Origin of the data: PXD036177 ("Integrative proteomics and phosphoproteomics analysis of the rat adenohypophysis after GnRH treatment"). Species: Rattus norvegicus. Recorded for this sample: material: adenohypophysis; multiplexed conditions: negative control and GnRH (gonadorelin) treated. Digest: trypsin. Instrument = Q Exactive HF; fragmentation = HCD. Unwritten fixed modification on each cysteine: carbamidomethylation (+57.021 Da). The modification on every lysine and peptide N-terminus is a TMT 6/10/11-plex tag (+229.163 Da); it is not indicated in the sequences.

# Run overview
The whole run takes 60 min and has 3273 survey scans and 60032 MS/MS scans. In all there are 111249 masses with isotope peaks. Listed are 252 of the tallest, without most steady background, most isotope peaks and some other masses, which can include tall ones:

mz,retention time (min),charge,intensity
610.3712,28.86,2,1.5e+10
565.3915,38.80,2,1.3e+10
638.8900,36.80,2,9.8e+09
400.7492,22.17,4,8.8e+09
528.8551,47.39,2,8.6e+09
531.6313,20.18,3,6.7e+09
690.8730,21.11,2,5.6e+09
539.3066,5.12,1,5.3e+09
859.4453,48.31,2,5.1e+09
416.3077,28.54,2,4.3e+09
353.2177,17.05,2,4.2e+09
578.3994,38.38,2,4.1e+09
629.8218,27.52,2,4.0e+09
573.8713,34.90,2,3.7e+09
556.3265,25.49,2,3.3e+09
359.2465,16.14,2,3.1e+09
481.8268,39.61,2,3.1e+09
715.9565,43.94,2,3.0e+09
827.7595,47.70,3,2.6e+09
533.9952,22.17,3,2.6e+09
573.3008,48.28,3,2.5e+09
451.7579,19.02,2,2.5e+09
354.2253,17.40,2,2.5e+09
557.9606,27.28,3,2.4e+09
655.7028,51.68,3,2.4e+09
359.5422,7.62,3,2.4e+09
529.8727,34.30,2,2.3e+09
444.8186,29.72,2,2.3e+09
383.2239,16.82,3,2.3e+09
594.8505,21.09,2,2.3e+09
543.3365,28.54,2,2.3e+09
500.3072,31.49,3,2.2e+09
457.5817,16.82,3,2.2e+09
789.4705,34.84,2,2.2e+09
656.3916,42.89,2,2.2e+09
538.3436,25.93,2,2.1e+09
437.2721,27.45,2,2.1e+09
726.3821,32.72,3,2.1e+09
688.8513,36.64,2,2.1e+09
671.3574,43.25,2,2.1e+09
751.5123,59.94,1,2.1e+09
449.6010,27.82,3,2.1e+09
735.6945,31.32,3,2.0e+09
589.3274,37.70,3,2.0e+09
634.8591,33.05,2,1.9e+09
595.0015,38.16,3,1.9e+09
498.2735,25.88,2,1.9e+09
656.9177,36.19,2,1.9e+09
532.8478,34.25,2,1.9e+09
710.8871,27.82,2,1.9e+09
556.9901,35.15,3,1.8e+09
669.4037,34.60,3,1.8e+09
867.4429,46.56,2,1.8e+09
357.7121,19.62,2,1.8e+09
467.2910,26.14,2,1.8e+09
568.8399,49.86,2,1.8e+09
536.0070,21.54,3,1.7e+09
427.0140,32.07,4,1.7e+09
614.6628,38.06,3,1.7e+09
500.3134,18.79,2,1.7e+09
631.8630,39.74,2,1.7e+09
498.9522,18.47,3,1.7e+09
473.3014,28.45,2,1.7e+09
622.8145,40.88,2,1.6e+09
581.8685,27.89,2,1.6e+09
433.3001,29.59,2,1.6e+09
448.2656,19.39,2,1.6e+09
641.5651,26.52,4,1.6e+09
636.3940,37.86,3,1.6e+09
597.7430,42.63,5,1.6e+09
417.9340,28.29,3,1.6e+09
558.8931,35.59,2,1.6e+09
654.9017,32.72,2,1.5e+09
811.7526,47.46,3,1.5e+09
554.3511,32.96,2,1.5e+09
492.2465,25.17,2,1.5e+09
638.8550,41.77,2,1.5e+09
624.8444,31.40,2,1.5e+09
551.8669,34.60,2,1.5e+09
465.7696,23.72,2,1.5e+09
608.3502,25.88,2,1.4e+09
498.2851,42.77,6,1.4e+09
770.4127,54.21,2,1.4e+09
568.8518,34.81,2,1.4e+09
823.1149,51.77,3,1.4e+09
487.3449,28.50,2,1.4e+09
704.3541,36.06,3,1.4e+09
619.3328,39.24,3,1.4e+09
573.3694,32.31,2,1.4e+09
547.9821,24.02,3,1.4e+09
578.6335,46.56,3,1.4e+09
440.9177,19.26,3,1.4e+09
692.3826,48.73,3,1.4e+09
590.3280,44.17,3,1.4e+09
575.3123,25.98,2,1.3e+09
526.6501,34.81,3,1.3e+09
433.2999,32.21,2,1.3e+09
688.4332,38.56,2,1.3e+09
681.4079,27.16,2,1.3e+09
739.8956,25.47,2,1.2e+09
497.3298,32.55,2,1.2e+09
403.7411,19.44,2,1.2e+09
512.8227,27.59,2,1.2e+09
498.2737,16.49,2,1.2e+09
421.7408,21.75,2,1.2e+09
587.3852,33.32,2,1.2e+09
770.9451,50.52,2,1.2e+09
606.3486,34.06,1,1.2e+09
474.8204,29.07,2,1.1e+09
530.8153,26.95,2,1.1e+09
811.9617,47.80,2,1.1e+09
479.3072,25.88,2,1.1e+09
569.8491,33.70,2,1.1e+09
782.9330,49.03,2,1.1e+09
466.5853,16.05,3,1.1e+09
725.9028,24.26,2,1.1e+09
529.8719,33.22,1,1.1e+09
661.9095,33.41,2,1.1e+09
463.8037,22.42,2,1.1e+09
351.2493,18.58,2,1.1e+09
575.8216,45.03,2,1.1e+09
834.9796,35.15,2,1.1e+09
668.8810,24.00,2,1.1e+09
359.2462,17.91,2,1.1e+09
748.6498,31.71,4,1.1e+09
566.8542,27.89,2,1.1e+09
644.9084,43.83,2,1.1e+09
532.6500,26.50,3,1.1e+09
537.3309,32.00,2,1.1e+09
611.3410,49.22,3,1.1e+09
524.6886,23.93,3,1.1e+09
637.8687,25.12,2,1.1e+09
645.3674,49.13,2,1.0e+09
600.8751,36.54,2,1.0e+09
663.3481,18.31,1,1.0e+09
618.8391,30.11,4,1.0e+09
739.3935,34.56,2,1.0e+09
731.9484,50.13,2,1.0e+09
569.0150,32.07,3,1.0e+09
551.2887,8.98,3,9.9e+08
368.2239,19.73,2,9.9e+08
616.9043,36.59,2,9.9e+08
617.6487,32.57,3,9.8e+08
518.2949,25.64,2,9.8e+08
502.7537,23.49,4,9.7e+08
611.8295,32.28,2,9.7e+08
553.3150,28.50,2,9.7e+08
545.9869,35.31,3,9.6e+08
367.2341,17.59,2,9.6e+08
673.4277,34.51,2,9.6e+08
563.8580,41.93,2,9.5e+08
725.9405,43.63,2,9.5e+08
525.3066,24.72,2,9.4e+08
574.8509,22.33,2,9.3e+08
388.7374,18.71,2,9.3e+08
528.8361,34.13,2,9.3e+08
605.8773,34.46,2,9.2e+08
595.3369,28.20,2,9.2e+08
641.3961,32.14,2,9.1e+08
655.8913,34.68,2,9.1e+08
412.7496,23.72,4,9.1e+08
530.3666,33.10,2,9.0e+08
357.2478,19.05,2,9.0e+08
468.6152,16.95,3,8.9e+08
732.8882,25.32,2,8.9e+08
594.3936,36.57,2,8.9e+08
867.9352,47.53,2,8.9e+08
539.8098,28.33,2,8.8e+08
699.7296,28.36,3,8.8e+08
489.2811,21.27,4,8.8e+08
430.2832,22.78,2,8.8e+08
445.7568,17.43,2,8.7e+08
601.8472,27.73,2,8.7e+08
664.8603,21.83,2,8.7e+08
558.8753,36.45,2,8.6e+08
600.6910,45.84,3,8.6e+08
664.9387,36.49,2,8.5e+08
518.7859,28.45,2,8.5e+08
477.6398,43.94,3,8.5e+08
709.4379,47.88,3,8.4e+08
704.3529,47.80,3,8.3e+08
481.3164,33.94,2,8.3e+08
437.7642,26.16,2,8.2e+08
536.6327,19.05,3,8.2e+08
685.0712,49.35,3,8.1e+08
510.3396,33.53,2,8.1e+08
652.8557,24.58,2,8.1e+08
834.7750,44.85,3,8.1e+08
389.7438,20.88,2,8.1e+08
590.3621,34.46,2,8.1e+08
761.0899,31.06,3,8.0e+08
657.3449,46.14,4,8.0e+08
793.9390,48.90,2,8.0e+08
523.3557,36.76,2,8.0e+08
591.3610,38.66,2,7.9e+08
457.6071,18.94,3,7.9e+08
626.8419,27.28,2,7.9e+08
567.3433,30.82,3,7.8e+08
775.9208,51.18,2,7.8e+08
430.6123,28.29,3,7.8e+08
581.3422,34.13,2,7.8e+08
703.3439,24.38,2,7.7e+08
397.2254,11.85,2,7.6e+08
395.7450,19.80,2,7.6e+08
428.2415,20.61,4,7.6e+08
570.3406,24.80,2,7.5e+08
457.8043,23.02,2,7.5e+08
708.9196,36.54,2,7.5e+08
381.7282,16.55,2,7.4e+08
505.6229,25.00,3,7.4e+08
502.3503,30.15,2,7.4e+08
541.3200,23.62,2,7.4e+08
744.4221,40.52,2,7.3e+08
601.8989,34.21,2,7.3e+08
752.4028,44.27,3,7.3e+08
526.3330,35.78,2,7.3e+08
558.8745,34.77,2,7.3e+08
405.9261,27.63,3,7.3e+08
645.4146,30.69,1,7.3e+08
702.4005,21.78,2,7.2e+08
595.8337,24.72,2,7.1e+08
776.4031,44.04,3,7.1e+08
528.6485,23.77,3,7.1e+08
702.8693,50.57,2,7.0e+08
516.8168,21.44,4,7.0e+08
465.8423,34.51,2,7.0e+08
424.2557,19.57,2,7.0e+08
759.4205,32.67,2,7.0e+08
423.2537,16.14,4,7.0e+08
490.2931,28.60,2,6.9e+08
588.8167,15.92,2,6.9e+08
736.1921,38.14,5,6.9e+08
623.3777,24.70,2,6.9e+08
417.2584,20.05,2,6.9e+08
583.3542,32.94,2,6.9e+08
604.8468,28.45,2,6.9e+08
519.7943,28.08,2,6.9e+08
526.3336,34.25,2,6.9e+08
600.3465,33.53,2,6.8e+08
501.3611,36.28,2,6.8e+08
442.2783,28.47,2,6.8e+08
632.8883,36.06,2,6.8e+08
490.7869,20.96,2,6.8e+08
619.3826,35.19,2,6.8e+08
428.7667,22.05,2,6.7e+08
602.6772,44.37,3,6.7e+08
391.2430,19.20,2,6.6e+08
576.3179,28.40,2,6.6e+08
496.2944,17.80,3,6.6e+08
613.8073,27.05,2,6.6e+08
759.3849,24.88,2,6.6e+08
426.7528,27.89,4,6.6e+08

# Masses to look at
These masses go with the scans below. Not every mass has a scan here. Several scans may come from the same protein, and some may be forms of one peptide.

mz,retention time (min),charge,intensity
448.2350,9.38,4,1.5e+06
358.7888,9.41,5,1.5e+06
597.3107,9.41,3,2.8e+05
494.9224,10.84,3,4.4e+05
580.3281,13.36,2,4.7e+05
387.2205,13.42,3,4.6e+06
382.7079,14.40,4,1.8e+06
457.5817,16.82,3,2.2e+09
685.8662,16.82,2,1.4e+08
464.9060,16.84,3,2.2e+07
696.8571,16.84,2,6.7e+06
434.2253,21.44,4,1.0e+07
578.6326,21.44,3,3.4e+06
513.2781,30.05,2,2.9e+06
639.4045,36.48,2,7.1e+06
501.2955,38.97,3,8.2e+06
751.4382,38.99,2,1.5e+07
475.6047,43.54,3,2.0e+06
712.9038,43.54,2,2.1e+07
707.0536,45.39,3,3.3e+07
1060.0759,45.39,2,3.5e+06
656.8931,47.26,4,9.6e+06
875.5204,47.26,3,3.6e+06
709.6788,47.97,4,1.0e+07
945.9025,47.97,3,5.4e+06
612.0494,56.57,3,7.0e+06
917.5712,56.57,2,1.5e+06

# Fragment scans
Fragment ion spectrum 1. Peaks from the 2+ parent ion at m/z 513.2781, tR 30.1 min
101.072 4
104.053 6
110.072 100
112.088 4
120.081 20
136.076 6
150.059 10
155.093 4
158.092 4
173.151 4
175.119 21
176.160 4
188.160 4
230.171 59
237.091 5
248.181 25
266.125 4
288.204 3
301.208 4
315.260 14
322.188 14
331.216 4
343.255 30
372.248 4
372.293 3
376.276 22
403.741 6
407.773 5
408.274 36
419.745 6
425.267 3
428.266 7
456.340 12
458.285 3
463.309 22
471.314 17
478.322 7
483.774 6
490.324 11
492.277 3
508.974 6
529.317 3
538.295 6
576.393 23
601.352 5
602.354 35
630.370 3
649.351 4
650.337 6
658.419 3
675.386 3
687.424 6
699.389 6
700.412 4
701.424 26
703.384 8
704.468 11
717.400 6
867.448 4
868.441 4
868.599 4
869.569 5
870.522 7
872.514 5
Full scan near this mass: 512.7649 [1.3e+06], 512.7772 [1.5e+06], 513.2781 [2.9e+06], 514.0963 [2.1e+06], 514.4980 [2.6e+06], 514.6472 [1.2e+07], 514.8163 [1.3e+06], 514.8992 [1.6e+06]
Peaks accounted for: -
Suggested sequence: unidentified

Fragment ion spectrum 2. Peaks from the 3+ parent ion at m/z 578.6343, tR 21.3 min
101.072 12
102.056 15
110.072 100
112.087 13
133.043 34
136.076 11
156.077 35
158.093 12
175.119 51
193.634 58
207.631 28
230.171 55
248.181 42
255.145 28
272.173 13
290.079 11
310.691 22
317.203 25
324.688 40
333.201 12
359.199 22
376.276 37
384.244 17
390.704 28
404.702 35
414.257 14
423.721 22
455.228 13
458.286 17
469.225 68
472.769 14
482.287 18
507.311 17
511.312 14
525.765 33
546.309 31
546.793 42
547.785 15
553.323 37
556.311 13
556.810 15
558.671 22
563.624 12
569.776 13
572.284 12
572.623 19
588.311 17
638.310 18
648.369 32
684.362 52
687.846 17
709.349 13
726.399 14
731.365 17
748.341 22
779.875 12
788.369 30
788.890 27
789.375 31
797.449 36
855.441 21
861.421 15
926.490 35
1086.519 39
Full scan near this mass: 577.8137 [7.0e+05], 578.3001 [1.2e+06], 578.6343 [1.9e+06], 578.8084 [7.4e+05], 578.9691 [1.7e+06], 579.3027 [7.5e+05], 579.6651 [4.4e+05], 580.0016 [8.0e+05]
Peaks accounted for: 110.072 (H immonium), 469.225 (b6++), 230.171 (whole tag), 684.362 (y6), 175.119 (y1), 324.688 (b4++), 1086.519 (y9), 553.323 (y5), 797.449 (y7), 926.490 (y8), 404.702 (b5++), 133.043 (C(cam) immonium), 525.765 (b7++), 648.369 (b4), 317.203 (b1), 572.623 (p-H2O+++), 482.287 (y4), 102.056 (E immonium), 414.257 (b2), 511.312 (b3), 112.087 (R-NH3 immonium), 709.349 (y12++), 158.093 (y1-NH3), 290.079 (internal CE)
Suggested sequence: SPPHCELMAGHLR
P(correct): 0.99

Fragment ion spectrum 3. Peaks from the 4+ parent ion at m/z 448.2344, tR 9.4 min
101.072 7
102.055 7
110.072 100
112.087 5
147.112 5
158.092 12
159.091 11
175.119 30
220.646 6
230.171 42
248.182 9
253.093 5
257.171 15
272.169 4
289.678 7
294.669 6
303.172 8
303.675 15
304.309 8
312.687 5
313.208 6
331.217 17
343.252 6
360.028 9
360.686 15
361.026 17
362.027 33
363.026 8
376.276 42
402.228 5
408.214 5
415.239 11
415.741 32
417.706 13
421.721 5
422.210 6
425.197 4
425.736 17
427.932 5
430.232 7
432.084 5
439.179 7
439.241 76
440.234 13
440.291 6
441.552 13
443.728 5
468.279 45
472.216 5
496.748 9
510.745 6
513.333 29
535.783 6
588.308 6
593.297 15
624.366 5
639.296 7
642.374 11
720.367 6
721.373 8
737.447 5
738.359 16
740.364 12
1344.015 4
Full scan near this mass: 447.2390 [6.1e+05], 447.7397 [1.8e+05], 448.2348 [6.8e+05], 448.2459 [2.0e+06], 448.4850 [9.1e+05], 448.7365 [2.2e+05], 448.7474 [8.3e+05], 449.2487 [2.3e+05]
Peaks accounted for: 110.072 (H immonium), 468.279 (b2), 376.276 (y1), 230.171 (whole tag), 513.333 (y2), 331.217 (b1), 593.297 (y7++), 360.686 (b4++), 257.171 (y2++), 441.552 (y8+++), 417.706 (b5++), 642.374 (y3), 159.091 (W immonium), 303.172 (b3++), 102.055 (E immonium), 639.296 (b8++), 101.072 (Q immonium), 535.783 (y6++), 720.367 (b4), 510.745 (b6++), 472.216 (b9+++), 312.687 (y3-H2O++), 624.366 (y3-H2O), 443.728 (p-H2O++++), 253.093 (internal HD)
Suggested sequence: THHDNWQEHK
P(correct): 0.99

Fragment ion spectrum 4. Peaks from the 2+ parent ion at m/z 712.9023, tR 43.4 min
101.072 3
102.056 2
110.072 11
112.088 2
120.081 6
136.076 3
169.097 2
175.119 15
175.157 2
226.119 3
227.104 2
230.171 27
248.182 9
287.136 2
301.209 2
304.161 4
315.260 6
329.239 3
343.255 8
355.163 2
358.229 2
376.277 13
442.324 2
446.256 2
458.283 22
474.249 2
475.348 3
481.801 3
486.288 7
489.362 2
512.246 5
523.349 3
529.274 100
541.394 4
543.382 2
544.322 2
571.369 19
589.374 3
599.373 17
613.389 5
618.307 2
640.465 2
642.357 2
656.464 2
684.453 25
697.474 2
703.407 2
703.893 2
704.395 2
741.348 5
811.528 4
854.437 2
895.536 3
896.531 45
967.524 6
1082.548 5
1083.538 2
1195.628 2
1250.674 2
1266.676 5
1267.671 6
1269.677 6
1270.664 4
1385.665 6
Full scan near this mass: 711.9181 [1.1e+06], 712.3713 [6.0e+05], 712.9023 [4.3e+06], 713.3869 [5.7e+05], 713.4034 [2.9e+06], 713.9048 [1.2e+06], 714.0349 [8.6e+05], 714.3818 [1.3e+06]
Peaks accounted for: 529.274 (y4), 896.531 (b6), 230.171 (whole tag), 684.453 (b4), 458.283 (b2), 571.369 (b3), 175.119 (y1), 343.255 (b1), 967.524 (y8), 315.260 (a1), 741.348 (y6), 512.246 (y4-NH3), 1082.548 (y9), 304.161 (y2), 226.119 (internal PQ), 101.072 (Q immonium), 854.437 (y7), 355.163 (internal PQE), 704.395 (p-NH3++), 703.893 (p-H2O++), 112.088 (R-NH3 immonium), 1250.674 (b9), 102.056 (E immonium), 287.136 (y2-NH3)
Suggested sequence: IDIIPN[Deamidated]PQER
P(correct): 0.99

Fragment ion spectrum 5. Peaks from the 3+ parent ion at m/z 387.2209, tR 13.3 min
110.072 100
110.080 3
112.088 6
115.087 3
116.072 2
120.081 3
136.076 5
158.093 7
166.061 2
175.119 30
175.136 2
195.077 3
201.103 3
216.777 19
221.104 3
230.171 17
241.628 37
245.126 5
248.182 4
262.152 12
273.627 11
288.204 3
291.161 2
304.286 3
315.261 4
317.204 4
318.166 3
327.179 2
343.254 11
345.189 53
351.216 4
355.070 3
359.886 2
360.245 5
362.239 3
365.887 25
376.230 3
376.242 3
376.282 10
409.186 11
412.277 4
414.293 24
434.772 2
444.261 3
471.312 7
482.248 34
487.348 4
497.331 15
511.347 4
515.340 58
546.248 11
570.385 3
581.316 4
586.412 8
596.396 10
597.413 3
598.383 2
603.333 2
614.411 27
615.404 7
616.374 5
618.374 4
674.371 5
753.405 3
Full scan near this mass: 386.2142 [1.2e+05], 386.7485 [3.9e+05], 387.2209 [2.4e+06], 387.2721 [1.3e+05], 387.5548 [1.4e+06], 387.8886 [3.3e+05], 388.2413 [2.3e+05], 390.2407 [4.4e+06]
Peaks accounted for: 110.072 (H immonium), 515.340 (b3), 345.189 (y3-CH4SO), 241.628 (y4-CH4SO++), 482.248 (y4-CH4SO), 175.119 (y1), 614.411 (b4), 365.887 (p-CH4SO+++), 414.293 (b2), 230.171 (whole tag), 497.331 (b3-H2O), 262.152 (y2), 409.186 (y3), 343.254 (b1), 273.627 (y4++), 546.248 (y4), 596.396 (b4-H2O), 586.412 (a4), 158.093 (y1-NH3), 112.088 (R-NH3 immonium), 245.126 (y2-NH3), 487.348 (a3), 315.261 (a1), 581.316 (y5-CH4SO), 753.405 (y7-CH4SO), 376.242 (b5++)
Suggested sequence: LATVHM[Oxidation]SR
P(correct): 0.99

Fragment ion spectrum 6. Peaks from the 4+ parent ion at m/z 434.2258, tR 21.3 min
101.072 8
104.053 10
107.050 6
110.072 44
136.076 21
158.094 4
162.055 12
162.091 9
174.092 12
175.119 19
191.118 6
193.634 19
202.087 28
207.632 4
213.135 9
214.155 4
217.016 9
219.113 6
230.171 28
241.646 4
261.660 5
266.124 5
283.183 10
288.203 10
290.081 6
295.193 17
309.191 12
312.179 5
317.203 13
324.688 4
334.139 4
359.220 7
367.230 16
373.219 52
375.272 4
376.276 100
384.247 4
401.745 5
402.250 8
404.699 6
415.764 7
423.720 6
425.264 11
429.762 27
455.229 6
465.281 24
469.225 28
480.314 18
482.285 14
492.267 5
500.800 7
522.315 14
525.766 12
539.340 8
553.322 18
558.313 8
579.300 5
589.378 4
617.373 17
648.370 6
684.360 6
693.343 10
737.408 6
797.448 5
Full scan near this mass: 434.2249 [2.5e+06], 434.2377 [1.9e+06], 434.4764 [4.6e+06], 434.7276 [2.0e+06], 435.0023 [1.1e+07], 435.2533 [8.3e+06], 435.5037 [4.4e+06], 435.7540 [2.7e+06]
The same neutral mass as scan 2, in a different charge state and at about the same time. The peaks in common include scan 2's b5++, b6++, b7++, y1, y4, y5, y6 and y7.
Peaks accounted for: 110.072 (H immonium), 469.225 (b6++), 230.171 (whole tag), 175.119 (y1), 553.322 (y5), 482.285 (y4), 317.203 (b1), 525.766 (b7++), 425.264 (y3), 288.203 (y2), 104.053 (M immonium), 213.135 (y3++), 684.360 (y6), 648.370 (b4), 404.699 (b5++), 266.124 (internal AGH), 797.448 (y7), 241.646 (y4++), 324.688 (b4++), 158.094 (y1-NH3)
Suggested sequence: SPPHCELMAGHLR
P(correct): 0.99

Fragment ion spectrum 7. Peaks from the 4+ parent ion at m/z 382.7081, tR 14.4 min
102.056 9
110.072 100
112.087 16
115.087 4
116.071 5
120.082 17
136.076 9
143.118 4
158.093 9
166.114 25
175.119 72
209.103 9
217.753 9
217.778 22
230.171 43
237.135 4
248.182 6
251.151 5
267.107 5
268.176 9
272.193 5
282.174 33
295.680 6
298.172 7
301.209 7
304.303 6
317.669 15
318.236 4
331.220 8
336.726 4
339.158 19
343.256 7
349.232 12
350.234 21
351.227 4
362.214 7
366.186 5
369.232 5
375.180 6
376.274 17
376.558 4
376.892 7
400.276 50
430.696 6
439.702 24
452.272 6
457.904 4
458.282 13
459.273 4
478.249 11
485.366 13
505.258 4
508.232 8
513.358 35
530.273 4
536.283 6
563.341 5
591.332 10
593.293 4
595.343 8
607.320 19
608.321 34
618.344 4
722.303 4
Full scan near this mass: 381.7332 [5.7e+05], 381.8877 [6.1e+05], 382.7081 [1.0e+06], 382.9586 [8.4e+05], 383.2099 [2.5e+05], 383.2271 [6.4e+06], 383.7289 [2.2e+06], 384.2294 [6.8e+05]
Peaks accounted for: 110.072 (H immonium), 175.119 (y1), 400.276 (b2), 230.171 (whole tag), 513.358 (b3), 166.114 (y2++), 439.702 (y7++), 339.158 (y8+++), 112.087 (R-NH3 immonium), 317.669 (y5++), 485.366 (a3), 158.093 (y1-NH3), 102.056 (E immonium), 508.232 (y8++), 331.220 (y2), 343.256 (b1), 375.180 (y6++), 430.696 (y7-H2O++), 251.151 (internal IH), 267.107 (internal HE), 530.273 (y4-NH3)
Suggested sequence: LGIHEDSTN[Deamidated]RR
P(correct): 0.99

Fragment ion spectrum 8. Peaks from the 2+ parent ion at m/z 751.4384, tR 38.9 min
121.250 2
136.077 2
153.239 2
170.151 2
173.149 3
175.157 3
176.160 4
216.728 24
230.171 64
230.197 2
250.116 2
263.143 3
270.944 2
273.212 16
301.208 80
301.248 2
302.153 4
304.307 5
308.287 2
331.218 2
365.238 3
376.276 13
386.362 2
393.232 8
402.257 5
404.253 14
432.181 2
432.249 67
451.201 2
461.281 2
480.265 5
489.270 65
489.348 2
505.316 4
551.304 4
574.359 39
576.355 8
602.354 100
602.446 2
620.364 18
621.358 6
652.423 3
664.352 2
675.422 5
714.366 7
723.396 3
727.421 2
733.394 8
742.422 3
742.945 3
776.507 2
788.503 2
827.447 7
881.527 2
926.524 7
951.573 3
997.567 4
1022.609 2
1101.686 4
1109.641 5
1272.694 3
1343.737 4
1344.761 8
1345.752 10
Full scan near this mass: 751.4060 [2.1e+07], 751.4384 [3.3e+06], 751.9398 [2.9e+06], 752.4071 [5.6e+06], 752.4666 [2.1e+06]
Peaks accounted for: 230.171 (whole tag), 376.276 (y1), 576.355 (y3), 393.232 (b1), 827.447 (b5), 714.366 (b4), 926.524 (b6), 675.422 (y4), 1109.641 (y8), 480.265 (b2), 551.304 (b3), 505.316 (y2), 997.567 (b7), 951.573 (y6), 742.422 (p-H2O++), 365.238 (a1), 788.503 (y5), 136.077 (Y immonium), 1022.609 (y7)
Suggested sequence: YSAYLVAEK
P(correct): 0.90

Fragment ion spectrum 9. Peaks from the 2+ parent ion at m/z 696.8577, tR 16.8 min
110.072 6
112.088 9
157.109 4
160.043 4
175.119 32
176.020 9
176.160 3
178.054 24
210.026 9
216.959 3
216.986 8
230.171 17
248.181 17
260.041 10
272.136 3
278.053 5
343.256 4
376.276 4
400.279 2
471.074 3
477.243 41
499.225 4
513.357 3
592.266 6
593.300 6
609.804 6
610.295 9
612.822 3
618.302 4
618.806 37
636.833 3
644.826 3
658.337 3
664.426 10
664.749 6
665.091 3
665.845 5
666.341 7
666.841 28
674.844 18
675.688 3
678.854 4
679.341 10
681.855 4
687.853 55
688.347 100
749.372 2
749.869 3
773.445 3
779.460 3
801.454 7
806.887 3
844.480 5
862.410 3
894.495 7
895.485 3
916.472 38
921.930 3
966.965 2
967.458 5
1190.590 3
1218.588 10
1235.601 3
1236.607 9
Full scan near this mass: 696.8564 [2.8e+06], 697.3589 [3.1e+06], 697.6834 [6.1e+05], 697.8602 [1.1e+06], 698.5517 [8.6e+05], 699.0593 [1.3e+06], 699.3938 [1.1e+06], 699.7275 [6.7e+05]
Relative to scan 7, the neutral mass is about 135.10 Da lighter. The peaks in common include that scan's b1, b2, b3 and y1.
Peaks accounted for: 688.347 (p-NH3++), 687.853 (p-H2O++), 477.243 (y4), 916.472 (b6), 175.119 (y1), 230.171 (whole tag), 1218.588 (b9), 112.088 (R-NH3 immonium), 801.454 (b5), 110.072 (H immonium), 592.266 (y5), 609.804 (b9++), 157.109 (y1-H2O), 343.256 (b1), 773.445 (a5), 272.136 (y2-NH3), 513.357 (b3), 400.279 (b2)
Suggested sequence: LGIHEDSTNR + a sodium ion in place of a proton (+21.982 Da) (site open)
P(correct): 0.90

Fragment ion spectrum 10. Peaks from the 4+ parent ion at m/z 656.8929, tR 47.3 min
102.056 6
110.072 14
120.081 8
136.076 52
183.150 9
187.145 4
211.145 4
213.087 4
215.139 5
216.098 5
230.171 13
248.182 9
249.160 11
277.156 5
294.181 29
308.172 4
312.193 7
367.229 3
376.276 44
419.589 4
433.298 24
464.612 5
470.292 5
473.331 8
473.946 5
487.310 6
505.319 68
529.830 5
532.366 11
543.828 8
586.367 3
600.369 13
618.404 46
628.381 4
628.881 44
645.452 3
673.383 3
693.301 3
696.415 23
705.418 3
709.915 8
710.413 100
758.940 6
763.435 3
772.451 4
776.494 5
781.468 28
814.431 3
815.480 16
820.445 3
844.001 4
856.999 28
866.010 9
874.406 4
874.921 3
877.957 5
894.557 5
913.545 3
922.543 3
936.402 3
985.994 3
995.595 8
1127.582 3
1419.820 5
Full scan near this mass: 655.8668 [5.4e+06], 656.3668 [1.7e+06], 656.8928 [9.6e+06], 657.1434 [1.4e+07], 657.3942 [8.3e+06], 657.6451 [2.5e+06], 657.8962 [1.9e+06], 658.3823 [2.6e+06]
Peaks accounted for: 710.413 (b8++), 505.319 (y2), 136.076 (Y immonium), 618.404 (y3), 376.276 (y1), 628.881 (b7++), 294.181 (internal PIT-H2O), 781.468 (y4), 856.999 (b11-H2O++), 815.480 (b10++), 110.072 (H immonium), 230.171 (whole tag), 600.369 (b6++), 249.160 (internal LY-CO), 183.150 (internal PI-CO), 866.010 (b11++), 543.828 (b5++), 120.081 (F immonium), 995.595 (y6), 312.193 (internal PIT), 487.310 (y2-H2O), 102.056 (E immonium), 758.940 (b9++), 894.557 (y5), 215.139 (internal IT), 470.292 (b4++), 1419.820 (b8), 277.156 (internal LY), 216.098 (internal SQ), 473.946 (b8+++), 187.145 (internal IT-CO), 211.145 (internal PI), 419.589 (b7+++), 922.543 (b12++), 913.545 (b12-H2O++)
Suggested sequence: KHSQFIGYPITLYLEK
P(correct): 0.99

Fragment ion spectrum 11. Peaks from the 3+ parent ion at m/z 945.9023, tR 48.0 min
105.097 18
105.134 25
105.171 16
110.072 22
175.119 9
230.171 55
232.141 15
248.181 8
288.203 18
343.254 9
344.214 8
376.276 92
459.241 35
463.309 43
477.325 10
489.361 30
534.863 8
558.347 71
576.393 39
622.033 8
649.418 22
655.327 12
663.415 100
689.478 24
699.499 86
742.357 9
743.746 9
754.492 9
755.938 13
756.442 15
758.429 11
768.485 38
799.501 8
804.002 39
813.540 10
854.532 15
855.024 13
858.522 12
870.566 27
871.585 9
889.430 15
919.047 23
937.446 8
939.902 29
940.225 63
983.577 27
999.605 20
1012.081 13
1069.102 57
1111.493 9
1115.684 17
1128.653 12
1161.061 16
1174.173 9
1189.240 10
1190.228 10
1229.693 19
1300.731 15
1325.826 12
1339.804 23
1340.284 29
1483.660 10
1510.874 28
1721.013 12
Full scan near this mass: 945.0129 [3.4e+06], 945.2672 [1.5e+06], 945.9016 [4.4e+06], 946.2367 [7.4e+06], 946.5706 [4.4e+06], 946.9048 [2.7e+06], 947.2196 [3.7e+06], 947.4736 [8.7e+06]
Peaks accounted for: 663.415 (b8++), 376.276 (y1), 699.499 (y4), 558.347 (b6++), 940.225 (p-NH3+++), 1069.102 (b16++), 230.171 (whole tag), 804.002 (b11++), 768.485 (b10++), 459.241 (b2), 489.361 (y2), 939.902 (p-H2O+++), 1510.874 (y12), 870.566 (y6), 983.577 (b14++), 919.047 (b13++), 999.605 (y7), 1229.693 (y9), 1115.684 (b6), 854.532 (b12++), 1300.731 (y10), 756.442 (y12++ M+1), 755.938 (y12++), 1012.081 (b15++), 1128.653 (y8), 1721.013 (y14), 1325.826 (b8), 758.429 (b5), 1189.240 (y18++), 813.540 (y5), 1174.173 (b18++), 344.214 (b1)
Suggested sequence: NDVSLKPLPLATEEGNPLLK
P(correct): 0.99

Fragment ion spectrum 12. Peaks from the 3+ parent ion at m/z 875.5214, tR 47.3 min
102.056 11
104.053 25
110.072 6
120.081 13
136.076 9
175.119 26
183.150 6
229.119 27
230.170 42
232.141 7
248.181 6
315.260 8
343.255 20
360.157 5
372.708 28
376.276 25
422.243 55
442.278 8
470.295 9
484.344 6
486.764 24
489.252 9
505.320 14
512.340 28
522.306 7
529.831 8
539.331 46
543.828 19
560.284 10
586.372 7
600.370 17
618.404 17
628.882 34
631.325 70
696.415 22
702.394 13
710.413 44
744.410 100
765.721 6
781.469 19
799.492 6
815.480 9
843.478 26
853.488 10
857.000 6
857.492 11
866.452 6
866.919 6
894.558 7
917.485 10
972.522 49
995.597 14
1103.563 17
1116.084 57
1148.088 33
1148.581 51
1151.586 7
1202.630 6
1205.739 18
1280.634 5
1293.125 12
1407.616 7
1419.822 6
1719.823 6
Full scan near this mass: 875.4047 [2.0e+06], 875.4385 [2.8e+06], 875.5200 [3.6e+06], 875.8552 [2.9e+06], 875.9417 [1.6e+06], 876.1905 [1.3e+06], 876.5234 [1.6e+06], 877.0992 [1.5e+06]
The same neutral mass as scan 10, at another charge and at about the same time. Shared peaks include that scan's b8++, b10++, y1, y2, y3, y4, y5 and y6.
Peaks accounted for: 710.413 (b8++), 230.170 (whole tag), 628.882 (b7++), 376.276 (y1), 543.828 (b5++), 781.469 (y4), 1205.739 (y8), 600.370 (b6++), 618.404 (y3), 995.597 (y6), 505.320 (y2), 120.081 (F immonium), 102.056 (E immonium), 857.492 (b11-NH3++), 136.076 (Y immonium), 815.480 (b10++), 470.295 (b4++), 894.558 (y5), 857.000 (b11-H2O++), 1419.822 (b8), 110.072 (H immonium)
Suggested sequence: KHSQFIGYPITLYLEK
P(correct): 0.99
Looks chimeric with: SGDAAIVEM[Oxidation]VPGKPMCVESFSQYPPLGR (4+), giving 175.119 (y1), 232.141 (y2), 442.278 (y4), 489.252 (b3), 539.331 (y5), 631.325 (b5), 702.394 (y6), 744.410 (b6), 843.478 (b7), 917.485 (y8), 972.522 (b8), 1151.586 (y10), 1280.634 (y11)

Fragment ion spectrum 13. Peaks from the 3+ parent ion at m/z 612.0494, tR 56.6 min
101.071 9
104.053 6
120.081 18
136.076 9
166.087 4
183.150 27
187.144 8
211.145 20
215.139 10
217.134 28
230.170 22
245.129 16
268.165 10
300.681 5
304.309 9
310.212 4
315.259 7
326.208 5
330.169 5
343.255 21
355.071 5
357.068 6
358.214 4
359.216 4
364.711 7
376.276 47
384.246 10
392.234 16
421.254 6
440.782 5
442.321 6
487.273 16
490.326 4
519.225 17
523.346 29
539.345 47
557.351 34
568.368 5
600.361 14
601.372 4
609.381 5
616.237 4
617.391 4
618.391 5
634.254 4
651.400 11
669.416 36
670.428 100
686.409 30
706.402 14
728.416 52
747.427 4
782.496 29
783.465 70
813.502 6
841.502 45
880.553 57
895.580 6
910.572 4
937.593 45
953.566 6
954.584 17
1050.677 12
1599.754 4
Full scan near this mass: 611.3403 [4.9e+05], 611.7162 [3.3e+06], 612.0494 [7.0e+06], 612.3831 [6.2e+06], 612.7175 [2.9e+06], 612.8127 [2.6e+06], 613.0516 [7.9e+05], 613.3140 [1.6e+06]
Peaks accounted for: 880.553 (y5), 728.416 (b4), 376.276 (y1), 841.502 (b5), 523.346 (y2), 230.170 (whole tag), 120.081 (F immonium), 954.584 (b6), 487.273 (b2), 600.361 (b3), 101.071 (Q immonium), 813.502 (a5), 440.782 (y5++), 609.381 (y8-NH3++), 359.216 (b1), 358.214 (internal PLF)
Suggested sequence: EQLQLLPLFFK
P(correct): 0.99

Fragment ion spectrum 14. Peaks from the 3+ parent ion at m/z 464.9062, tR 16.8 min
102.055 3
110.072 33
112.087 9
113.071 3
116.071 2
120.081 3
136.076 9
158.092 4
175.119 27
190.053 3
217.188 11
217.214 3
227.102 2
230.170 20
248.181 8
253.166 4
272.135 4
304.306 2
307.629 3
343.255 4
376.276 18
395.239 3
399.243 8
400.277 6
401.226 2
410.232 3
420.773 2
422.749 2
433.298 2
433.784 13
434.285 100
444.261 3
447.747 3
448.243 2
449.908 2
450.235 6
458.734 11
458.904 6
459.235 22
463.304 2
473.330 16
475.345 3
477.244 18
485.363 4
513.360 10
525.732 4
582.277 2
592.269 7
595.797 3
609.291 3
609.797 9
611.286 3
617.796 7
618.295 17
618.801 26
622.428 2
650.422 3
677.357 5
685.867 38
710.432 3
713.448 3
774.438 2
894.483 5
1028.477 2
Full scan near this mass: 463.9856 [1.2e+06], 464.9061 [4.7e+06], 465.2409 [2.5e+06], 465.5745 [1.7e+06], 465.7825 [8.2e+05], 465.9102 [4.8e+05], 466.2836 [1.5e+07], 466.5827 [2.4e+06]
Same neutral mass as scan 9, at another charge and at about the same time. Shared peaks include scan 9's b1, b2, b3, b9++, y1, y4 and y5.
Peaks accounted for: 110.072 (H immonium), 175.119 (y1), 459.235 (p-NH3+++), 230.170 (whole tag), 477.244 (y4), 513.360 (b3), 112.087 (R-NH3 immonium), 609.797 (b9++), 592.269 (y5), 400.277 (b2), 458.904 (p-H2O+++), 158.092 (y1-NH3), 343.255 (b1), 272.135 (y2-NH3), 485.363 (a3), 525.732 (y9++), 650.422 (b4), 622.428 (a4), 401.226 (b5++)
Suggested sequence: LGIHEDSTNR with a sodium ion in place of a proton (+21.982 Da) (unlocalised)
P(correct): 0.90

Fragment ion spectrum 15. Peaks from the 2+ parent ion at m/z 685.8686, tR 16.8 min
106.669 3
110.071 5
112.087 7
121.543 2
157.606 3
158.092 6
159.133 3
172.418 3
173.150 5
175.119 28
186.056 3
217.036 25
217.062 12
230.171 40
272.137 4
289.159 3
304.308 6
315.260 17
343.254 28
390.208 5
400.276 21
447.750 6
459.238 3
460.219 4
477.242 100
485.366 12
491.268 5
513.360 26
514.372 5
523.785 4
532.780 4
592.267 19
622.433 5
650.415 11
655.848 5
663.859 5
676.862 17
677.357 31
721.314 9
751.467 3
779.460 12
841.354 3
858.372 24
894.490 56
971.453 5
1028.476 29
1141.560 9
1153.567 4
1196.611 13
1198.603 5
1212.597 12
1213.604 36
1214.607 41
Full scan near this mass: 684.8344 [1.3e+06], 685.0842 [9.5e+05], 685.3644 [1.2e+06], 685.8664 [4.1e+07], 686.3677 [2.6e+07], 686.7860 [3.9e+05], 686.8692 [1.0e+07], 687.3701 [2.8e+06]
Relative to scan 14, this peptide measures about 21.97 Da lighter. Recurring here: that scan's b1, b2, b3, b4, y1, y4 and y5.
Peaks accounted for: 477.242 (y4), 894.490 (b6), 230.171 (whole tag), 677.357 (p-NH3++), 1028.476 (y9), 343.254 (b1), 175.119 (y1), 513.360 (b3), 858.372 (y7), 400.276 (b2), 592.267 (y5), 676.862 (p-H2O++), 315.260 (a1), 1196.611 (b9), 485.366 (a3), 779.460 (b5), 650.415 (b4), 721.314 (y6), 112.087 (R-NH3 immonium), 158.092 (y1-NH3), 447.750 (b6++), 971.453 (y8), 491.268 (b7++), 110.071 (H immonium), 390.208 (y3), 272.137 (y2-NH3), 460.219 (y4-NH3), 532.780 (b8-H2O++), 289.159 (y2), 841.354 (y7-NH3), 751.467 (a5), 459.238 (y4-H2O)
Suggested sequence: LGIHEDSTNR
P(correct): 0.99

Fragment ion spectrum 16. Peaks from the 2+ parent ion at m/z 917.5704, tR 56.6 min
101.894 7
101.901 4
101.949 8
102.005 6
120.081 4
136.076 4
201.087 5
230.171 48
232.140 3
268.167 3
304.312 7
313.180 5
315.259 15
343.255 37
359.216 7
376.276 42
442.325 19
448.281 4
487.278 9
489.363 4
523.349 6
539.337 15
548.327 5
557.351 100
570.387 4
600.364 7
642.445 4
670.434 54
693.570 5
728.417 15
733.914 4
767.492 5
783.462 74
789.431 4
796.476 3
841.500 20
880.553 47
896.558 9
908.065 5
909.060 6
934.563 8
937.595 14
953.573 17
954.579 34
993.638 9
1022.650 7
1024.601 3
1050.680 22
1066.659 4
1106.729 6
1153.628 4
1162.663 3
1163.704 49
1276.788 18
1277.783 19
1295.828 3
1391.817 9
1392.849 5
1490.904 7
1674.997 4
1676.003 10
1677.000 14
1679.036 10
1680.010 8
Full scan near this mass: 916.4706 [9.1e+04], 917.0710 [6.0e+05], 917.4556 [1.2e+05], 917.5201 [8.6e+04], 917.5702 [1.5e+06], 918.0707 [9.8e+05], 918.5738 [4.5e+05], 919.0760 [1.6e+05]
The same neutral mass as scan 13, in a different charge state and at about the same time. Recurring here: scan 13's b2, b3, b4, b5, b6, y1, y2 and y5.
Peaks accounted for: 230.171 (whole tag), 880.553 (y5), 376.276 (y1), 954.579 (b6), 841.500 (b5), 728.417 (b4), 993.638 (y6), 487.278 (b2), 359.216 (b1), 600.364 (b3), 523.349 (y2), 909.060 (p-NH3++), 1106.729 (y7), 120.081 (F immonium)
Suggested sequence: EQLQLLPLFFK
P(correct): 0.95
Looks chimeric with: LVDLPLGLPFYK (2+), giving 442.325 (b2), 557.351 (b3), 670.434 (b4), 767.492 (b5), 783.462 (y4), 937.595 (b7), 953.573 (y6), 1050.680 (b8), 1066.659 (y7), 1163.704 (y8), 1276.788 (y9), 1391.817 (y10)

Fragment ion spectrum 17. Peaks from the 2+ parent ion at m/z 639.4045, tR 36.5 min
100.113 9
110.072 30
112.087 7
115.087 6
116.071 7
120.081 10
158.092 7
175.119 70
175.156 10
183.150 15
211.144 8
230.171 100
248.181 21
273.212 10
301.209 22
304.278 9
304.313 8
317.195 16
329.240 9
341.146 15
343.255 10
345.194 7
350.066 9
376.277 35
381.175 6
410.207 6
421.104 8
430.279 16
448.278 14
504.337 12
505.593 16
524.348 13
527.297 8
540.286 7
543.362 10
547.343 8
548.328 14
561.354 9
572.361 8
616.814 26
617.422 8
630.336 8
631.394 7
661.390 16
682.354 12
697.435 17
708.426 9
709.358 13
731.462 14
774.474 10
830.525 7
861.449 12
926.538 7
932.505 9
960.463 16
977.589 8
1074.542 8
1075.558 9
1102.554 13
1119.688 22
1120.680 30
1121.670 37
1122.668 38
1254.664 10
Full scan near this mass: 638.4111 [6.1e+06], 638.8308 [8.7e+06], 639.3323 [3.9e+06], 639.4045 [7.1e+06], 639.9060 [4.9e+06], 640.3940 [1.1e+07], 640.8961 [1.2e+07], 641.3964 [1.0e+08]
Peaks accounted for: 230.171 (whole tag), 376.277 (y1), 301.209 (b1), 661.390 (b4), 448.278 (b2), 731.462 (y4), 504.337 (y2), 120.081 (F immonium), 774.474 (b5), 273.212 (a1), 547.343 (b3), 617.422 (y3), 830.525 (y5)
Suggested sequence: AFVNIQK
P(correct): 0.99

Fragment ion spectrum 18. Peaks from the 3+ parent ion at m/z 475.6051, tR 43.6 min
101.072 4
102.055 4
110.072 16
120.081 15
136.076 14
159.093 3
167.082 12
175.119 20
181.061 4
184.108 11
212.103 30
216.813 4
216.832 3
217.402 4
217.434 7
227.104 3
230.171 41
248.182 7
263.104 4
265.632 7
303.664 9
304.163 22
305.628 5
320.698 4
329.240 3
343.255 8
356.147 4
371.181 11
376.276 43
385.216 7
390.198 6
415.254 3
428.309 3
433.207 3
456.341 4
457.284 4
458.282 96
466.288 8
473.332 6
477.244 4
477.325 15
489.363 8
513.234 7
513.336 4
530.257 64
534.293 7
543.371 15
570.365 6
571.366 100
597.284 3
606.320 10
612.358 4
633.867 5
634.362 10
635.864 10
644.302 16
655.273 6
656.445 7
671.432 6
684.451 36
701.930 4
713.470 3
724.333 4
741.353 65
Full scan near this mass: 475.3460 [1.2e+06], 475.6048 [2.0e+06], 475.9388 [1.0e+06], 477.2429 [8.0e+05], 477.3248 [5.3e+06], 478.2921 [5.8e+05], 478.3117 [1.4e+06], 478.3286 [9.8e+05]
The same neutral mass as scan 4, at another charge and at about the same time. A modification may sit on another residue here, which would move the fragments between the two sites. Shared peaks include scan 4's b1, b2, b3, b4, y1, y2 and y6.
Peaks accounted for: 571.366 (b3), 458.282 (b2), 741.353 (y6), 530.257 (y4), 230.171 (whole tag), 684.451 (b4), 212.103 (internal PN), 304.163 (y2), 175.119 (y1), 644.302 (y5), 543.371 (a3), 184.108 (internal PN-CO), 371.181 (y6++), 343.255 (b1), 513.234 (y4-NH3), 265.632 (y4++), 102.055 (E immonium), 724.333 (y6-NH3), 356.147 (internal PQ[Deamidated]E), 227.104 (internal PQ[Deamidated]), 433.207 (y3)
Suggested sequence: IDIIPNPQ[Deamidated]ER
P(correct): 0.99

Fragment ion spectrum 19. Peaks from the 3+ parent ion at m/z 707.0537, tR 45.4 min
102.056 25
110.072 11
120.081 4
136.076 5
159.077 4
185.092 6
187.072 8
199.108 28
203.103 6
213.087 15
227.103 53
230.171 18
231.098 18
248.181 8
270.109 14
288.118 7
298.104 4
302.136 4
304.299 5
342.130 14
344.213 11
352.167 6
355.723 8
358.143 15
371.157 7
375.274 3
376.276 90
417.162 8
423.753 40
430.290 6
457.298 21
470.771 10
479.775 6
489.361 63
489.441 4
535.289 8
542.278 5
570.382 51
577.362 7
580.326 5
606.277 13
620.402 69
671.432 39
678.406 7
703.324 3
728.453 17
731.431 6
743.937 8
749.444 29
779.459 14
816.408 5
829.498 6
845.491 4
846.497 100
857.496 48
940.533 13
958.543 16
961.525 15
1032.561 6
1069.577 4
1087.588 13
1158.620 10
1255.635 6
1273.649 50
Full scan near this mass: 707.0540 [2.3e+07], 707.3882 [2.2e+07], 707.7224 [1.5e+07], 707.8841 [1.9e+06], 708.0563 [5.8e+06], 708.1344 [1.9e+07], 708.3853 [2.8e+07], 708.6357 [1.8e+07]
Peaks accounted for: 846.497 (y5), 376.276 (y1), 620.402 (y3), 489.361 (y2), 227.103 (internal PE), 570.382 (b3), 1273.649 (b10), 857.496 (b6), 423.753 (y5++), 671.432 (b4), 749.444 (y4), 199.108 (internal PE-CO), 102.056 (E immonium), 457.298 (b2), 231.098 (internal ET), 230.171 (whole tag), 728.453 (b5), 958.543 (b7), 961.525 (y6), 358.143 (internal PEM), 213.087 (internal DP), 342.130 (internal DPE), 270.109 (internal TGE-H2O), 1087.588 (b8), 940.533 (b7-H2O), 344.213 (b1), 1158.620 (b9), 417.162 (internal GETE), 187.072 (internal GE), 288.118 (internal TGE), 203.103 (internal ET-CO), 829.498 (a6), 1255.635 (b10-H2O), 185.092 (internal DP-CO), 731.431 (y4-H2O), 1032.561 (y7), 302.136 (internal TEA), 159.077 (internal TG), 1069.577 (b8-H2O)
Suggested sequence: NLLTGETEADPEMIK
P(correct): 0.99

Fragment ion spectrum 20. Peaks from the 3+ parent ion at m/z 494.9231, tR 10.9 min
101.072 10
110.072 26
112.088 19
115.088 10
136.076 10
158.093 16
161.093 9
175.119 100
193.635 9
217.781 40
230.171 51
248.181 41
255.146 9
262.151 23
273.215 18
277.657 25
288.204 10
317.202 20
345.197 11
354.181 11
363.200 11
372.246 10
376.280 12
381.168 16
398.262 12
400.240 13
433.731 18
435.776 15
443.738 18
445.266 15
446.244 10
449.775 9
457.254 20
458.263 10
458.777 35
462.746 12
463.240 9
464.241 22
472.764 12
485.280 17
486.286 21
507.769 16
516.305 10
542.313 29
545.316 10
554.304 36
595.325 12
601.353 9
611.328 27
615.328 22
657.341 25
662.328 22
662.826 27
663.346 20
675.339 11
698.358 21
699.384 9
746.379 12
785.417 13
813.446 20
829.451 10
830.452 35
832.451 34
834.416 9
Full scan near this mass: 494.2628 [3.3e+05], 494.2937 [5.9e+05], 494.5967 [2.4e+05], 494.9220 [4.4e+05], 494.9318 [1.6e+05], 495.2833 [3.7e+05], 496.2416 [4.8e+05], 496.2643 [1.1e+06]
Peaks accounted for: 175.119 (y1), 230.171 (whole tag), 554.304 (y6), 542.313 (b3), 611.328 (y7), 277.657 (y6++), 657.341 (b4), 698.358 (y8), 457.254 (y5), 317.202 (b1), 112.088 (R-NH3 immonium), 158.093 (y1-NH3), 101.072 (Q immonium), 255.146 (y2-NH3)
Suggested sequence: SPQDQSGPGGAPR
P(correct): 0.99

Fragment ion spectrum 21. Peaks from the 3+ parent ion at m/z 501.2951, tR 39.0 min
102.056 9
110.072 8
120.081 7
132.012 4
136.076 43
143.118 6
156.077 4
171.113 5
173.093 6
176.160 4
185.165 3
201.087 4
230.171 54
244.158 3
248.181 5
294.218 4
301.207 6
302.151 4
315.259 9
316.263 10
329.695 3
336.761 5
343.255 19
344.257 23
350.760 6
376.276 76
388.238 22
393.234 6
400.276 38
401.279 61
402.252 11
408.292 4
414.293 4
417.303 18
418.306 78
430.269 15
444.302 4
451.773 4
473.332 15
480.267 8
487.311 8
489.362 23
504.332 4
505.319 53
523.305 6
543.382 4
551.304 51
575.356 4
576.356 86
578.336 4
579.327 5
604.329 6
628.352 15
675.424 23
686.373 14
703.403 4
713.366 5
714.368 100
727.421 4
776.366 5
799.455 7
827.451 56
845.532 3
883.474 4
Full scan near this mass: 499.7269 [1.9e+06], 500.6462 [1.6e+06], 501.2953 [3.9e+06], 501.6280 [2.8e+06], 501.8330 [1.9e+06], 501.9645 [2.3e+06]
The same neutral mass as scan 8, at another charge and at about the same time. Recurring here: that scan's b2, b3, b4, b5, y1, y2, y3 and y4.
Peaks accounted for: 714.368 (b4), 576.356 (y3), 376.276 (y1), 827.451 (b5), 230.171 (whole tag), 505.319 (y2), 551.304 (b3), 136.076 (Y immonium), 675.424 (y4), 686.373 (a4), 102.056 (E immonium), 487.311 (y2-H2O), 480.267 (b2), 799.455 (a5), 173.093 (internal AE-CO), 143.118 (internal VA-CO), 393.234 (b1), 523.305 (a3), 171.113 (internal VA), 201.087 (internal AE), 244.158 (y2-H2O++)
Suggested sequence: YSAYLVAEK
P(correct): 0.99

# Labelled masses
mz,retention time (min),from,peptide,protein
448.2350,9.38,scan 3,THHDNWQEHK,Psme4
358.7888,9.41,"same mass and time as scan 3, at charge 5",THHDNWQEHK,Psme4
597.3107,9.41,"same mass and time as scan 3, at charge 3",THHDNWQEHK,Psme4
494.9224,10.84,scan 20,SPQDQSGPGGAPR,Clptm1
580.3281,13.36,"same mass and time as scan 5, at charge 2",LATVHM[Oxidation]SR,Clptm1
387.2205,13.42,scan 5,LATVHM[Oxidation]SR,Clptm1
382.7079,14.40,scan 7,LGIHEDSTN[Deamidated]RR,Hsp90ab1
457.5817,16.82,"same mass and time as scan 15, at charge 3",LGIHEDSTNR,Hsp90ab1
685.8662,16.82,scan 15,LGIHEDSTNR,Hsp90ab1
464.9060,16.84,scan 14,"LGIHEDSTNR, carrying a sodium ion in place of a proton (+21.982 Da) at an undetermined site",Hsp90ab1
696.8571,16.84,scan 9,LGIHEDSTNR + a sodium ion in place of a proton (+21.982 Da) (site open),Hsp90ab1
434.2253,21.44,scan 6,SPPHCELMAGHLR,Cherp
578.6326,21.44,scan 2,SPPHCELMAGHLR,Cherp
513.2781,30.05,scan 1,not assigned,-
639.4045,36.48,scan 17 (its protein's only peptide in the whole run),AFVNIQK,Rbis (rests on one peptide)
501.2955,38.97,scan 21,YSAYLVAEK,Hsp90ab1 (or a close relative)
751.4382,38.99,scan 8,YSAYLVAEK,Hsp90ab1 (or a close relative)
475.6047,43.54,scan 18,IDIIPNPQ[Deamidated]ER,Hsp90ab1
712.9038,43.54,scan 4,IDIIPN[Deamidated]PQER,Hsp90ab1
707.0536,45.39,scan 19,NLLTGETEADPEMIK,Clptm1
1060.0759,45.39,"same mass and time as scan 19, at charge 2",NLLTGETEADPEMIK,Clptm1
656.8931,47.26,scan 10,KHSQFIGYPITLYLEK,Hsp90ab1
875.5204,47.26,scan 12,KHSQFIGYPITLYLEK,Hsp90ab1
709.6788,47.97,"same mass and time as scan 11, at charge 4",NDVSLKPLPLATEEGNPLLK,Slc1a5
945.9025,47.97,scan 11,NDVSLKPLPLATEEGNPLLK,Slc1a5
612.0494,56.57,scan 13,EQLQLLPLFFK,Psme4
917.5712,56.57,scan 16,EQLQLLPLFFK,Psme4

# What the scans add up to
- Scans 3, 13 and 16: 2 peptides of Proteasome activator complex subunit 4 (Psme4, A0A0G2KAX0). These scans cover residues 1617-1627 and 1834-1843 of its 1865 residues.
- Scans 4, 7, 8, 9, 10, 12, 14, 15, 18 and 21: 5 peptides of Heat shock protein HSP 90-beta (Hsp90ab1, P34058). These scans cover residues 73-82, 134-142, 204-219 and 439-449 of its 724 residues. 1 of the peptides could also come from a close relative.
- Scans 5, 19 and 20: 3 peptides of CLPTM1 regulator of GABA type A receptor forward trafficking (Clptm1, A0ABK0M049). These scans cover residues 98-110, 208-215 and 230-244 of its 684 residues.